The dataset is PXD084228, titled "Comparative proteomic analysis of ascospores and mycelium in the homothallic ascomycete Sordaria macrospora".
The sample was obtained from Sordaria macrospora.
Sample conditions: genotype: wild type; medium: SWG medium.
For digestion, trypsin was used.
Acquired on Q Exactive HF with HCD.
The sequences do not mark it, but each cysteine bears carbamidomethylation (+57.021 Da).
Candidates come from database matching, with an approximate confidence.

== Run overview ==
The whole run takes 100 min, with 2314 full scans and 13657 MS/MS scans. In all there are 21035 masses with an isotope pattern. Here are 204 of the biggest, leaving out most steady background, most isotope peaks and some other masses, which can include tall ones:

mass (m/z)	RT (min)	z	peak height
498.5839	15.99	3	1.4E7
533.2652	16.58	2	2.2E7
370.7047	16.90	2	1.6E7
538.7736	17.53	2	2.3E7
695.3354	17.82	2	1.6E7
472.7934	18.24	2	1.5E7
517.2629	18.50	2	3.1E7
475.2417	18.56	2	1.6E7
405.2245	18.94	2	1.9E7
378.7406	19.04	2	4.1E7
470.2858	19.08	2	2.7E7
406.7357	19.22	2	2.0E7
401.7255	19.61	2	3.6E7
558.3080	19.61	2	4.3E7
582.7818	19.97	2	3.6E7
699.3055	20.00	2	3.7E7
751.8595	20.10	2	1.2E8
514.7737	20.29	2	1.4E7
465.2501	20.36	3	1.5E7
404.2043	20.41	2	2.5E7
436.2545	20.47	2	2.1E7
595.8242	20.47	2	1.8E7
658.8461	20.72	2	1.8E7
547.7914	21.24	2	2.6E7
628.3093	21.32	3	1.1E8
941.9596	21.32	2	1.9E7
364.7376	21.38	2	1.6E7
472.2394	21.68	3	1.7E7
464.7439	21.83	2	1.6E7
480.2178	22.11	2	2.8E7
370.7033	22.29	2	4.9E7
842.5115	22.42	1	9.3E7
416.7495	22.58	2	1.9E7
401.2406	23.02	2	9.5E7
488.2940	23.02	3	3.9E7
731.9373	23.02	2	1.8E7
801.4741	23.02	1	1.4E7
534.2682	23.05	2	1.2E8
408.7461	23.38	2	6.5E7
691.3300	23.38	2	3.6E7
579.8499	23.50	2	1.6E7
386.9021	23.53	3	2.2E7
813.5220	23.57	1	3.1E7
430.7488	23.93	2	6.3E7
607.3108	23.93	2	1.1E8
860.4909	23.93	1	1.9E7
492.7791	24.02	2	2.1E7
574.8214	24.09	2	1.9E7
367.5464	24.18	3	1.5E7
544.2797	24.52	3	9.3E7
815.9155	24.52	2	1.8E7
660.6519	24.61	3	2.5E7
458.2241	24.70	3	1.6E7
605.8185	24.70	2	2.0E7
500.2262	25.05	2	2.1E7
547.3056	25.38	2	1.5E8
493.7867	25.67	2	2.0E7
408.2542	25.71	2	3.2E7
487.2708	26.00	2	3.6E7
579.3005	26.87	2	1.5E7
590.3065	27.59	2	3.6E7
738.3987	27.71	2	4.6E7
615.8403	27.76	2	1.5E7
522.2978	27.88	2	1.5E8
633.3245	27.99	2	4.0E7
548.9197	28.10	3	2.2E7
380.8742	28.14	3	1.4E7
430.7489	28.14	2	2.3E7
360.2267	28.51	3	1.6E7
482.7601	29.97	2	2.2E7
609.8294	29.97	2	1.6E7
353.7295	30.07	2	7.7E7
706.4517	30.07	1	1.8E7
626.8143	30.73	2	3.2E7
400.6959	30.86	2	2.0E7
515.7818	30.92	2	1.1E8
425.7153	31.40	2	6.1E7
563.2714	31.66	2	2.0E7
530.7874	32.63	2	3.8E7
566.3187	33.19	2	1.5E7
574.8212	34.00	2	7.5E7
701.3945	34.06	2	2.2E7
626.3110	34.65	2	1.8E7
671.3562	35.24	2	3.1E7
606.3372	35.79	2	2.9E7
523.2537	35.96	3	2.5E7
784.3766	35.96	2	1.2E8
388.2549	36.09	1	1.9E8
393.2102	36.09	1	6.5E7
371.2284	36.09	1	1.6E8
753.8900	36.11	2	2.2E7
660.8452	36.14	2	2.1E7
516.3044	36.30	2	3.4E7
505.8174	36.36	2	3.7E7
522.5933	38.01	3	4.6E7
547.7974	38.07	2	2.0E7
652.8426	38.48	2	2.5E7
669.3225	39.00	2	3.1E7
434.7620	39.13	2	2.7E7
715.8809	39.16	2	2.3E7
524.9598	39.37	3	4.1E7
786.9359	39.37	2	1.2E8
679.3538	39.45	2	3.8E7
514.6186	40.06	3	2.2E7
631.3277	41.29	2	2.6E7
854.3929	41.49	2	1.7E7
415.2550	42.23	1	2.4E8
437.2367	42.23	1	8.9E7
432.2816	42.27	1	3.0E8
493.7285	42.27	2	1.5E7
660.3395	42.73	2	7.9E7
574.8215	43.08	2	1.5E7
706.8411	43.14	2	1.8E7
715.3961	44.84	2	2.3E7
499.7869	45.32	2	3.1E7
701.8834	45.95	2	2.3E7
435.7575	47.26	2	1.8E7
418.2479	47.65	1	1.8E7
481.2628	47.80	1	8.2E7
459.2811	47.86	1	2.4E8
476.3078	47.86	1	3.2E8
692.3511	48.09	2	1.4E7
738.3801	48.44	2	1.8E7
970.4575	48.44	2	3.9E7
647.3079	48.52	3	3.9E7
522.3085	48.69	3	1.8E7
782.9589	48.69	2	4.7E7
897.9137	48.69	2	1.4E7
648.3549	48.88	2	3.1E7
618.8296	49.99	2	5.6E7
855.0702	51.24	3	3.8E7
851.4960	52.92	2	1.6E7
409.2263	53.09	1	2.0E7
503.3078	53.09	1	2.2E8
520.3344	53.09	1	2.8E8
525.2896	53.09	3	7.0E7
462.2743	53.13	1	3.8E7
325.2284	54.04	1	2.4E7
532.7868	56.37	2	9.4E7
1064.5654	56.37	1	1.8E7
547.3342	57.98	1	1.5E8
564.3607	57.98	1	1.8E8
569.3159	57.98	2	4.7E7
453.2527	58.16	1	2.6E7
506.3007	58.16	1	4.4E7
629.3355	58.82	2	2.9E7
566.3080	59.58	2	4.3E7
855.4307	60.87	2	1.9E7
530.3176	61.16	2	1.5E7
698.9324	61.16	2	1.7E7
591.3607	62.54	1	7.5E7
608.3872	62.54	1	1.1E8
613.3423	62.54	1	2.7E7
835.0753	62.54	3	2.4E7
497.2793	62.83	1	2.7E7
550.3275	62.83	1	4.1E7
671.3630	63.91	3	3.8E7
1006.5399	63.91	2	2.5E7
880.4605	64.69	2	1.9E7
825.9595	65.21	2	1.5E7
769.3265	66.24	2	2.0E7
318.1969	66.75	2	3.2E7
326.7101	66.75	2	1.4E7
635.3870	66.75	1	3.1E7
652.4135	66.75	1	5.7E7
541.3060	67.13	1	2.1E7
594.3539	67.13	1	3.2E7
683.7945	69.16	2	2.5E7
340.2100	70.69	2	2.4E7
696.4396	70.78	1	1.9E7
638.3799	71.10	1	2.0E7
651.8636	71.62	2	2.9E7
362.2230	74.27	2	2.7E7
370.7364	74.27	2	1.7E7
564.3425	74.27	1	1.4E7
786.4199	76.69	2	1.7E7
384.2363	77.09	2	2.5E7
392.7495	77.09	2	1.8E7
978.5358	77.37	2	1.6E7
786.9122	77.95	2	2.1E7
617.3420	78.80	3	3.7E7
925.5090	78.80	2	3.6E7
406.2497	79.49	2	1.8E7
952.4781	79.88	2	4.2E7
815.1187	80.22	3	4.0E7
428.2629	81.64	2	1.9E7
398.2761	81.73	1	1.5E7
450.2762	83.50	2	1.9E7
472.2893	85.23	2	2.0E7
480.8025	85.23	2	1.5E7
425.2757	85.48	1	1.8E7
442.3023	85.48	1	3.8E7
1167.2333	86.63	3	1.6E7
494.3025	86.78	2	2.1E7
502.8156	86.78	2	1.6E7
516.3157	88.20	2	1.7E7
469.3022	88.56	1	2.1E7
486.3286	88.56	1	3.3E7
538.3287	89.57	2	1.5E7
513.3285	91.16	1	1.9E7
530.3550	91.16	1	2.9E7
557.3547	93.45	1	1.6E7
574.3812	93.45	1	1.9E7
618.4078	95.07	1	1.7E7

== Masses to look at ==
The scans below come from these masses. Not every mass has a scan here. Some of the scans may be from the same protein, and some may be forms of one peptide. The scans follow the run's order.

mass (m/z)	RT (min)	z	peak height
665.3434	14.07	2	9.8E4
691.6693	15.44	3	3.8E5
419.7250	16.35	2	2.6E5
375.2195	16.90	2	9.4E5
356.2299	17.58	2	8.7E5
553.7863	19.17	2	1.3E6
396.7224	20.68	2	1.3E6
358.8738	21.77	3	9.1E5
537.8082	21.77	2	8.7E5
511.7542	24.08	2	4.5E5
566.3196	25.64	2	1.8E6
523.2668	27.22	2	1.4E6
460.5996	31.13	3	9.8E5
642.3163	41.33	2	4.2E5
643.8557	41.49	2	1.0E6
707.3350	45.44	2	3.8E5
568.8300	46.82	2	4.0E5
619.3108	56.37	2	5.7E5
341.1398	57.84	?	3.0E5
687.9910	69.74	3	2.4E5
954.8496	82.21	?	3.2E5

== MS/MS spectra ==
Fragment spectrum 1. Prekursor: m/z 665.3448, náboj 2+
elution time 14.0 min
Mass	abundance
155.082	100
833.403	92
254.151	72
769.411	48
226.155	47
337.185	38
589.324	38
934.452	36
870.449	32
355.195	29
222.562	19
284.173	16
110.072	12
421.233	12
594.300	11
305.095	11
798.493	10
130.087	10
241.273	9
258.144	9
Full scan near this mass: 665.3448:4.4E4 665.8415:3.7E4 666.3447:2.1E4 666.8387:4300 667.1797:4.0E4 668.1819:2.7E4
Match: none found

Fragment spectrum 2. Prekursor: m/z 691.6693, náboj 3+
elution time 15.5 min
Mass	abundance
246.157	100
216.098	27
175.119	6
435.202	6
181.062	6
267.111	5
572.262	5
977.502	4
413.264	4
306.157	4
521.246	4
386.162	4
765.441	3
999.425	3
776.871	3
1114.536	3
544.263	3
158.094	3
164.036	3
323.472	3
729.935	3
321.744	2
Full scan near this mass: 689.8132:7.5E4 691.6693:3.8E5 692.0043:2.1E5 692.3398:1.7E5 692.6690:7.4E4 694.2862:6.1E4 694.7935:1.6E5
Match: SQPAHEHPDVLTRPM[+15.9949]DAR (confidence 90%)
Protein: Uncharacterized protein (SMACR_06648, A0A8S8ZUL5)
Identified fragments: 246.157 [y2], 216.098 [b2], 175.119 [y1], 435.202 [int PAHE], 267.111 [int HE], 572.262 [int PAHEH], 306.157 [int PAH], 521.246 [b5], 999.425 [b9], 776.871 [y13^2+], 158.094 [y1-17]

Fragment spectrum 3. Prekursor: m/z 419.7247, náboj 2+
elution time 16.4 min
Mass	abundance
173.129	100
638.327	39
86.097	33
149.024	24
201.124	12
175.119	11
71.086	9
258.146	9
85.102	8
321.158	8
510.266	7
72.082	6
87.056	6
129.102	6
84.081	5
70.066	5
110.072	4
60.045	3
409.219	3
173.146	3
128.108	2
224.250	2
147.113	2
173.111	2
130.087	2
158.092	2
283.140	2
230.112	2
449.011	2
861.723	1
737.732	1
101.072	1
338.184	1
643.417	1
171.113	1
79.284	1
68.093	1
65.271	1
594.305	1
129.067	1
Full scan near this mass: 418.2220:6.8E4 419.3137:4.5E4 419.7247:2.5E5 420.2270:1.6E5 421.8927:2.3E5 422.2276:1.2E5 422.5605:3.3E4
Match: SLGATAYR (confidence 99%)
Protein: beta-glucosidase (SMACR_02293, A0A8S8ZHS7)
Identified fragments: 173.129 [a2], 638.327 [y6], 86.097 [L/I immonium], 201.124 [b2], 175.119 [y1], 258.146 [b3], 321.158 [y2-17], 510.266 [y4], 60.045 [a1], 409.219 [y3], 158.092 [y1-17], 230.112 [int GAT], 101.072 [int GA-28], 338.184 [y2], 171.113 [int LG], 129.067 [int GA]

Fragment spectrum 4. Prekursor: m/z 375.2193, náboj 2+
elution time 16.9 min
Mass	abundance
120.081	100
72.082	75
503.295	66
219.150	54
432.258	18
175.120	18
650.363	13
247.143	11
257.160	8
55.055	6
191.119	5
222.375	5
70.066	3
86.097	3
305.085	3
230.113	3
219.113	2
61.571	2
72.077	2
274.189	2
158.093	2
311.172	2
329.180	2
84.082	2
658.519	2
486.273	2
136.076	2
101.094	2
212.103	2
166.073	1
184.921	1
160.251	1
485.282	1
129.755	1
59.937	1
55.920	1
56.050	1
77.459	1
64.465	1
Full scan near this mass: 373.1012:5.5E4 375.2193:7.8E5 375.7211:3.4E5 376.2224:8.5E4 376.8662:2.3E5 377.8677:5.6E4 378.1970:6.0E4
Match: VFAGTVR (confidence 99%)
Protein: Elongation factor 2 (SMACR_00852, A0A8S9A7J5)
Identified fragments: 120.081 [F immonium], 72.082 [V immonium], 503.295 [y5], 219.150 [a2], 432.258 [y4], 175.120 [y1], 650.363 [y6], 247.143 [b2], 257.160 [y2-17], 191.119 [int FA-28], 230.113 [int AGT], 219.113 [int FA], 274.189 [y2], 158.093 [y1-17], 486.273 [y5-17], 212.103 [int AGT-18], 485.282 [y5-18]

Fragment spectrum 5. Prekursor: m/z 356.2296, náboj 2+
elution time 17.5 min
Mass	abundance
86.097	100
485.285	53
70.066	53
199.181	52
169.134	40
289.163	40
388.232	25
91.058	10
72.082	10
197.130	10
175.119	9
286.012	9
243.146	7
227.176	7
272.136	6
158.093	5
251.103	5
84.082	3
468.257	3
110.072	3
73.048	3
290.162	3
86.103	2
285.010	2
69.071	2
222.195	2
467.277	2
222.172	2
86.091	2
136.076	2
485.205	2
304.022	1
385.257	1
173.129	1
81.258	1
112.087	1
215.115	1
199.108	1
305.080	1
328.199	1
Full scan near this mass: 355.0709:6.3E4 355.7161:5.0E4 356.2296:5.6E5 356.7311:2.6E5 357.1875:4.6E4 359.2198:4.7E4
Match: IIPVGGR (confidence 99%)
Protein: beta-glucosidase (SMACR_02293, A0A8S8ZHS7)
Identified fragments: 86.097 [L/I immonium], 485.285 [y5], 70.066 [P immonium], 199.181 [a2], 169.134 [int PV-28], 289.163 [y3], 388.232 [y4], 72.082 [V immonium], 197.130 [int PV], 175.119 [y1], 243.146 [y5^2+], 227.176 [b2], 272.136 [y3-17], 158.093 [y1-17], 468.257 [y5-17], 112.087 [R-17 immonium], 215.115 [y2-17]

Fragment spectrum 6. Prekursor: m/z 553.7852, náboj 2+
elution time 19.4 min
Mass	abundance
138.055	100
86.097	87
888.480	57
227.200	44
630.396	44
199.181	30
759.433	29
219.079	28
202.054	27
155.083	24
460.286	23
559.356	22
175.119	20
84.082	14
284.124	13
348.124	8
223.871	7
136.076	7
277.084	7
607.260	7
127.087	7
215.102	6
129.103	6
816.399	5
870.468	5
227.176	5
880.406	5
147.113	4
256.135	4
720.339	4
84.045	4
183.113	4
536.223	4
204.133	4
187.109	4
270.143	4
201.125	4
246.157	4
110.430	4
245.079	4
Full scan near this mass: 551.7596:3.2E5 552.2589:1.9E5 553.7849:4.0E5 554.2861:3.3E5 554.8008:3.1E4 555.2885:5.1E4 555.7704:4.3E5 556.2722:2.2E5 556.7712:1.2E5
Match: AM[+15.9949]EEAVTLAR (confidence 90%)
Protein: Uncharacterized protein (SMACR_06648, A0A8S8ZUL5)
Identified fragments: 86.097 [L/I immonium], 888.480 [y8], 630.396 [y6], 759.433 [y7], 219.079 [b2], 155.083 [b2-64], 460.286 [y4], 559.356 [y5], 175.119 [y1], 284.124 [b3-64], 348.124 [b3], 277.084 [int M[+15.9949]E], 870.468 [y8-18], 84.045 [E-18 immonium], 183.113 [int VT-18], 201.125 [int VT], 246.157 [y2]

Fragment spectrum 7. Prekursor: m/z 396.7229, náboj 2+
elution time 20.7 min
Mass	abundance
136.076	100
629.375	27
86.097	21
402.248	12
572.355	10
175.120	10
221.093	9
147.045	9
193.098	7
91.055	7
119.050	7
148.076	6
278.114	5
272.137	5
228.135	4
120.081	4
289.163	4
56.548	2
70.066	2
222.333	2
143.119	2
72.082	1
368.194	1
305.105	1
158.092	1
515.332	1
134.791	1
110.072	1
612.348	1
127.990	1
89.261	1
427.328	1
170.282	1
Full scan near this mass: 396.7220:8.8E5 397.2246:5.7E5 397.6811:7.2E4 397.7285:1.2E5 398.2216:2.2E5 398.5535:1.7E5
Match: YGGLLNR (confidence 99%)
Protein: beta-glucosidase (SMACR_02293, A0A8S8ZHS7)
Identified fragments: 136.076 [Y immonium], 629.375 [y6], 86.097 [L/I immonium], 402.248 [y3], 572.355 [y5], 175.120 [y1], 221.093 [b2], 193.098 [a2], 278.114 [b3], 272.137 [y2-17], 228.135 [int LN], 289.163 [y2], 158.092 [y1-17], 515.332 [y4], 612.348 [y6-17]

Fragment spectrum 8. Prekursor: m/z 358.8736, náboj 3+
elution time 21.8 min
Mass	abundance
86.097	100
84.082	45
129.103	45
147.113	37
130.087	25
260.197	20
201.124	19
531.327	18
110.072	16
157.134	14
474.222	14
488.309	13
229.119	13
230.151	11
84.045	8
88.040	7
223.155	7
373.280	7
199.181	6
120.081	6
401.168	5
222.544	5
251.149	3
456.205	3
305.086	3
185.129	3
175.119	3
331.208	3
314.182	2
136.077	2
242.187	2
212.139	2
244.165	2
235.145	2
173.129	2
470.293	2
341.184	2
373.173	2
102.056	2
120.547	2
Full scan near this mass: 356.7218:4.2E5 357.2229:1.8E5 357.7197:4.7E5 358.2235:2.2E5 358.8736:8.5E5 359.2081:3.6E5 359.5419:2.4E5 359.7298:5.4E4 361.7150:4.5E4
Match: TKEDIDLLK (confidence 99%)
Protein: beta-glucosidase (SMACR_02293, A0A8S8ZHS7)
Identified fragments: 86.097 [L/I immonium], 84.082 [K-17 immonium], 129.103 [y1-18], 147.113 [y1], 130.087 [y1-17], 260.197 [y2], 201.124 [int DI-28], 474.222 [b4], 488.309 [y4], 229.119 [int DI], 230.151 [b2], 84.045 [E-18 immonium], 88.040 [D immonium], 373.280 [y3], 456.205 [b4-18], 242.187 [y2-18], 212.139 [b2-18], 470.293 [y4-18], 341.184 [b3-18], 373.173 [int KED], 102.056 [E immonium]

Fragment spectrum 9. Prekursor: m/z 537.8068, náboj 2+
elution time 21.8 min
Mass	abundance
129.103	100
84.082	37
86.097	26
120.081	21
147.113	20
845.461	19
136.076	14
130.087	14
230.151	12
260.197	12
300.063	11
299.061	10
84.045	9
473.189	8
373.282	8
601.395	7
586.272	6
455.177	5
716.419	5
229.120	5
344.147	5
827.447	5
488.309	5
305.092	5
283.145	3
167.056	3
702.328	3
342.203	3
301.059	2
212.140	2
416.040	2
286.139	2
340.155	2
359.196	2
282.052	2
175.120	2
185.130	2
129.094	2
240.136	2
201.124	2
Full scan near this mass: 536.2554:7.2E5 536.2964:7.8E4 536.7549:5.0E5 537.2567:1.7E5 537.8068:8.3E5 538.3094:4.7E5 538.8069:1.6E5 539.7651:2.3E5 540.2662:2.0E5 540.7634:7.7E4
The same neutral mass as scan 8, in a different charge state and at about the same time. Recurring here: scan 8's b2, y1, y2, y3 and y4.
Match: TKEDIDLLK (confidence 99%)
Protein: beta-glucosidase (SMACR_02293, A0A8S8ZHS7)
Identified fragments: 129.103 [y1-18], 84.082 [K-17 immonium], 86.097 [L/I immonium], 147.113 [y1], 845.461 [y7], 130.087 [y1-17], 230.151 [b2], 260.197 [y2], 84.045 [E-18 immonium], 473.189 [int EDID], 373.282 [y3], 601.395 [y5], 716.419 [y6], 344.147 [int DID], 827.447 [y7-18], 488.309 [y4], 702.328 [b6], 342.203 [int IDL], 212.140 [b2-18], 359.196 [b3]

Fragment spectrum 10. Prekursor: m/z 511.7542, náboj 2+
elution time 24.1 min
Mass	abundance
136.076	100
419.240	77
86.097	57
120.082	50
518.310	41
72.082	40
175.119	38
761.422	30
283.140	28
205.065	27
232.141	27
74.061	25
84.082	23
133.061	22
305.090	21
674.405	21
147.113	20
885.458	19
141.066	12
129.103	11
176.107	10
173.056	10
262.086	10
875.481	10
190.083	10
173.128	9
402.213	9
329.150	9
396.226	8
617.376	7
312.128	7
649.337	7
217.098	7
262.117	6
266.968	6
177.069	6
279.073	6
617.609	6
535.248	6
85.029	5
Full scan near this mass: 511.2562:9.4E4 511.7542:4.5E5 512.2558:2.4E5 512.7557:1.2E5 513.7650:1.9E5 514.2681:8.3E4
Match: M[+15.9949]GGSGVVPFR (confidence 90%)
Protein: Uncharacterized protein (SMACR_06648, A0A8S8ZUL5)
Identified fragments: 419.240 [y3], 120.082 [F immonium], 518.310 [y4], 72.082 [V immonium], 175.119 [y1], 205.065 [b2], 674.405 [y6], 141.066 [b2-64], 262.086 [b3], 875.481 [y9], 402.213 [y3-17], 617.376 [y5], 177.069 [a2]

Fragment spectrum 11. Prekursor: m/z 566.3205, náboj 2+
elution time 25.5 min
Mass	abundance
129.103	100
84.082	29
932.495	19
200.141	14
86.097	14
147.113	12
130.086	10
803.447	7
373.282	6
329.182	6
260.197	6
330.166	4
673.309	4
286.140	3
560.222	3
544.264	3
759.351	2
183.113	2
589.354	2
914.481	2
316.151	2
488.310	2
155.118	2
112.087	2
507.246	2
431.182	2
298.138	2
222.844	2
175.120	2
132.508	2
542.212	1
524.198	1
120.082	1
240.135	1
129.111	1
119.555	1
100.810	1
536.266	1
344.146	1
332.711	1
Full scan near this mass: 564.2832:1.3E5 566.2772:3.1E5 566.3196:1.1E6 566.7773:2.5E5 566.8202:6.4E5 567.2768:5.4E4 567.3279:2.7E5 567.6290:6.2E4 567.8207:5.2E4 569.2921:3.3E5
Match: KAEHYVKTR (confidence 40%)
Protein: Glutathione S-transferase (SMACR_12864, A0A8S8ZIX0), if the peptide is right
Identified fragments: 84.082 [K-17 immonium], 932.495 [y7], 200.141 [b2], 803.447 [y6], 329.182 [b3], 183.113 [b2-17], 914.481 [y7-18], 112.087 [R-17 immonium], 175.120 [y1]

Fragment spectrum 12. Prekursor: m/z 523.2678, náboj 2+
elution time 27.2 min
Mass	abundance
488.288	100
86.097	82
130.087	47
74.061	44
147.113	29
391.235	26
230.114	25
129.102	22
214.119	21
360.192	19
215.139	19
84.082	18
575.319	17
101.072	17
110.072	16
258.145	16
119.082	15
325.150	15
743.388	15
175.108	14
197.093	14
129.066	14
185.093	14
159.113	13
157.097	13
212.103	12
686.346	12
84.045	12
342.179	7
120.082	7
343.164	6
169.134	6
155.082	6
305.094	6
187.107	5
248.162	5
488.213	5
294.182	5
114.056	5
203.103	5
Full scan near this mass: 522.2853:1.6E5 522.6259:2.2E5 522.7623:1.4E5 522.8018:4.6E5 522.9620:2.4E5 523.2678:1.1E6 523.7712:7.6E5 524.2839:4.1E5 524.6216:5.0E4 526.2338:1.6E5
Match: [+42.0106]-ATQQSPPFK (confidence 90%)
Protein: Uncharacterized protein (SMACR_06648, A0A8S8ZUL5)
Identified fragments: 488.288 [y4], 130.087 [y1-17], 74.061 [T immonium], 147.113 [y1], 391.235 [y3], 129.102 [y1-18], 84.082 [K-17 immonium], 575.319 [y5], 101.072 [Q immonium], 325.150 [b3-18], 197.093 [b2-18], 686.346 [y6-17], 84.045 [Q-17 immonium], 120.082 [F immonium], 343.164 [b3], 187.107 [a2], 294.182 [y2], 114.056 [b1]

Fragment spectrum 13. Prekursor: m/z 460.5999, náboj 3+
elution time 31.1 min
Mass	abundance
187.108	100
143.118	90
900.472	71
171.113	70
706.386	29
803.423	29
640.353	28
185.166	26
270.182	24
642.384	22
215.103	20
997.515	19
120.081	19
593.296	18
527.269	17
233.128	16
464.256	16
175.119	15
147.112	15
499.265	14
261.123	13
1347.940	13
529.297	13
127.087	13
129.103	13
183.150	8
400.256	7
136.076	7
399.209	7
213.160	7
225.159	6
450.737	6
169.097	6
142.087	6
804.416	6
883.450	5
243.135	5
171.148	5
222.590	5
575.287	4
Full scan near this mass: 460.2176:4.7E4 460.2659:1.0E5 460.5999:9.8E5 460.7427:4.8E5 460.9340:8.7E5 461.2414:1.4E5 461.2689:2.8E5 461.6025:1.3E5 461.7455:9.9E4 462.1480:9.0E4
Match: AVVLPPYLQHSR (confidence 99%)
Protein: Uncharacterized protein (SMACR_06648, A0A8S8ZUL5)
Identified fragments: 143.118 [a2], 900.472 [y7], 171.113 [b2], 803.423 [y6], 640.353 [y5], 185.166 [int VL-28], 270.182 [b3], 997.515 [y8], 527.269 [y4], 233.128 [int PY-28], 175.119 [y1], 499.265 [y8^2+], 261.123 [int PY], 136.076 [Y immonium], 399.209 [y3], 213.160 [int VL], 450.737 [y7^2+], 883.450 [y7-17]

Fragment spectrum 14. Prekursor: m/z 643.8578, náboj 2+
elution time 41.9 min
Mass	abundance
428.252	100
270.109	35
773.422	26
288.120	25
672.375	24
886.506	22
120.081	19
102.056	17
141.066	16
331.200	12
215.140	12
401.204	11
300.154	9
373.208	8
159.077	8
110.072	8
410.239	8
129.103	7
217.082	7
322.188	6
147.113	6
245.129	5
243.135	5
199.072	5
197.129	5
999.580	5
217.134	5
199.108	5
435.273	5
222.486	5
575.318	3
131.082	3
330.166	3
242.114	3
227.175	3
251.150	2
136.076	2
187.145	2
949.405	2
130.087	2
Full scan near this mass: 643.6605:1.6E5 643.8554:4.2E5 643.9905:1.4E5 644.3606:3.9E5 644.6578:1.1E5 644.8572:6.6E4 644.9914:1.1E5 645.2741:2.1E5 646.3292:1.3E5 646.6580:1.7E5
Match: ASEILTPFPPSK (confidence 99%)
Protein: Uncharacterized protein (SMACR_06648, A0A8S8ZUL5)
Identified fragments: 428.252 [y4], 270.109 [b3-18], 773.422 [y7], 288.120 [b3], 672.375 [y6], 886.506 [y8], 120.081 [F immonium], 102.056 [E immonium], 141.066 [b2-18], 331.200 [y3], 215.140 [int LT], 401.204 [b4], 373.208 [a4], 159.077 [b2], 410.239 [y4-18], 129.103 [y1-18], 217.082 [int SE], 147.113 [y1], 245.129 [int PF], 243.135 [int EI], 199.072 [int SE-18], 197.129 [int LT-18], 999.580 [y9], 217.134 [int PF-28], 199.108 [int TP], 575.318 [y5], 131.082 [a2], 330.166 [int SEI], 227.175 [int IL], 187.145 [int LT-28], 130.087 [y1-17]

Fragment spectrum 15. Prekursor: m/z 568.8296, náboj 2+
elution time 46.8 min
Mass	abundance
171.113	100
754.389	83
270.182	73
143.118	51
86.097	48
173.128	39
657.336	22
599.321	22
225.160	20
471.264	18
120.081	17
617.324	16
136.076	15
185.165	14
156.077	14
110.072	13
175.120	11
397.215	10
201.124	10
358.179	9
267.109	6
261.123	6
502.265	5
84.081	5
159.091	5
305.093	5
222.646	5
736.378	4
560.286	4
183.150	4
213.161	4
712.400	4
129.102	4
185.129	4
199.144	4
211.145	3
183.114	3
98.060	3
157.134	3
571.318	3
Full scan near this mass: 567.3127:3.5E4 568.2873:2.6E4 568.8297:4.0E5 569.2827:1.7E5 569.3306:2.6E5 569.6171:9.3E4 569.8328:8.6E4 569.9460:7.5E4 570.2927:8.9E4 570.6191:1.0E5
Compared with scan 13, this peptide measures about 243.13 Da lighter. Shared peaks include that scan's b2 and b3. Shifted by that mass: that scan's y3 to 156.077 (y1 here), y6 to 560.286 (y4 here), y7 to 657.336 (y5 here), y8 to 754.389 (y6 here).
Match: AVVLPPYLQH (confidence 99%)
Protein: Uncharacterized protein (SMACR_06648, A0A8S8ZUL5)
Identified fragments: 171.113 [b2], 754.389 [y6], 270.182 [b3], 143.118 [a2], 86.097 [L/I immonium], 657.336 [y5], 599.321 [int PPYLQ], 471.264 [int LPPY], 136.076 [Y immonium], 185.165 [int VL-28], 156.077 [y1], 110.072 [H immonium], 358.179 [int PPY], 267.109 [y2-17], 261.123 [int PY], 502.265 [int PYLQ], 560.286 [y4], 183.150 [int LP-28], 213.161 [int VL], 199.144 [int VV], 211.145 [int LP]

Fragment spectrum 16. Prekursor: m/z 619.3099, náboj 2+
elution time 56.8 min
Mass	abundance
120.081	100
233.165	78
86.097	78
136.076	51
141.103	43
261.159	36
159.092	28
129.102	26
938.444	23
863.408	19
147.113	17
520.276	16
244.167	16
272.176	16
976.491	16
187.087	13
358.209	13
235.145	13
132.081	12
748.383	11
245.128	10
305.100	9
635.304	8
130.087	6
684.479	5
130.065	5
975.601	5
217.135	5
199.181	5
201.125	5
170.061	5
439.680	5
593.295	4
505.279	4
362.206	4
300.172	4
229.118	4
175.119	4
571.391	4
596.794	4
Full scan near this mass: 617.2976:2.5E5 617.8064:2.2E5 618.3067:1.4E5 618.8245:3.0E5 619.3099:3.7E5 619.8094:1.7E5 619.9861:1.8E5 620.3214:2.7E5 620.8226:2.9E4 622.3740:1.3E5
Match: LWGDNFFNPK (confidence 99%)
Protein: Elongation factor 2 (SMACR_00852, A0A8S9A7J5)
Identified fragments: 120.081 [F immonium], 86.097 [L/I immonium], 159.092 [W immonium], 129.102 [y1-18], 938.444 [y8], 863.408 [y7-18], 147.113 [y1], 244.167 [y2], 272.176 [a2], 358.209 [y3], 130.087 [y1-17], 505.279 [y4], 300.172 [b2]

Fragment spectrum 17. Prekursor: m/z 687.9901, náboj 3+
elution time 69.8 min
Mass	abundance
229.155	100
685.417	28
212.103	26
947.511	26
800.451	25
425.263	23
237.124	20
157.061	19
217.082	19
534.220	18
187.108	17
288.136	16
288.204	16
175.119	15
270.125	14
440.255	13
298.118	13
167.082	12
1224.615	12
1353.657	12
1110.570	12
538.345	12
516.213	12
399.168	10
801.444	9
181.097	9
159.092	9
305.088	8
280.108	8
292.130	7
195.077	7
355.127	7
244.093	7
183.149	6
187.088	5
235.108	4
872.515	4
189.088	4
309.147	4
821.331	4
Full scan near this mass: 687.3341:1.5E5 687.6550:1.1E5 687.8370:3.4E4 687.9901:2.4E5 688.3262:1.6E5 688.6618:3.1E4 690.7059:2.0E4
Match: EWTYQENYFDFIHLR as its M+1 isotope (confidence 85%)
Identified fragments: 685.417 [y5], 947.511 [y7], 800.451 [y6], 425.263 [y3], 288.136 [a2], 288.204 [y2], 175.119 [y1], 298.118 [b2-18], 1224.615 [y9], 1353.657 [y10], 1110.570 [y8], 538.345 [y4], 399.168 [b3-18], 159.092 [W immonium]

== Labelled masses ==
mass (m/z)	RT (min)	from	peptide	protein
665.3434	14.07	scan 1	unknown	-
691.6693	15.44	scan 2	SQPAHEHPDVLTRPM[+15.9949]DAR	Uncharacterized protein (A0A8S8ZUL5)
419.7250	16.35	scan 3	SLGATAYR	beta-glucosidase (A0A8S8ZHS7)
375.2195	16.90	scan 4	VFAGTVR	Elongation factor 2 (A0A8S9A7J5)
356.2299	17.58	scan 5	IIPVGGR	beta-glucosidase (A0A8S8ZHS7)
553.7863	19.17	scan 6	AM[+15.9949]EEAVTLAR	Uncharacterized protein (A0A8S8ZUL5)
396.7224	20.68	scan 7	YGGLLNR	beta-glucosidase (A0A8S8ZHS7)
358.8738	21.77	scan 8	TKEDIDLLK	beta-glucosidase (A0A8S8ZHS7)
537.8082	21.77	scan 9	TKEDIDLLK	beta-glucosidase (A0A8S8ZHS7)
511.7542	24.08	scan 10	M[+15.9949]GGSGVVPFR	Uncharacterized protein (A0A8S8ZUL5)
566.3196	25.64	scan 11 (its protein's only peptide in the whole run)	KAEHYVKTR (only a guess)	Glutathione S-transferase (A0A8S8ZIX0), if the peptide is right (rests on one peptide)
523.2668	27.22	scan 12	[+42.0106]-ATQQSPPFK	Uncharacterized protein (A0A8S8ZUL5)
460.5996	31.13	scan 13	AVVLPPYLQHSR	Uncharacterized protein (A0A8S8ZUL5)
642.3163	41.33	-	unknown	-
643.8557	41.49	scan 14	ASEILTPFPPSK	Uncharacterized protein (A0A8S8ZUL5)
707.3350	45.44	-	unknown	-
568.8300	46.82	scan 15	AVVLPPYLQH	Uncharacterized protein (A0A8S8ZUL5)
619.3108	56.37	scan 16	LWGDNFFNPK	Elongation factor 2 (A0A8S9A7J5)
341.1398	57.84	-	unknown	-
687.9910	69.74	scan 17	EWTYQENYFDFIHLR as its M+1 isotope	-
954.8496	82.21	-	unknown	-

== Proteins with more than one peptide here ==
- Scans 2, 6, 10, 12, 13, 14 and 15: 7 peptides of Uncharacterized protein (SMACR_06648, A0A8S8ZUL5). These scans cover residues 2-10, 132-143, 206-215, 224-241, 337-348 and 418-427 of its 613 residues.
- Scans 3, 5, 7, 8 and 9: 4 peptides of beta-glucosidase (SMACR_02293, A0A8S8ZHS7). These scans cover residues 58-74, 82-88 and 131-137 of its 476 residues.
- Scans 4 and 16: 2 peptides of Elongation factor 2 (SMACR_00852, A0A8S9A7J5). These scans cover residues 246-255 and 401-407 of its 844 residues.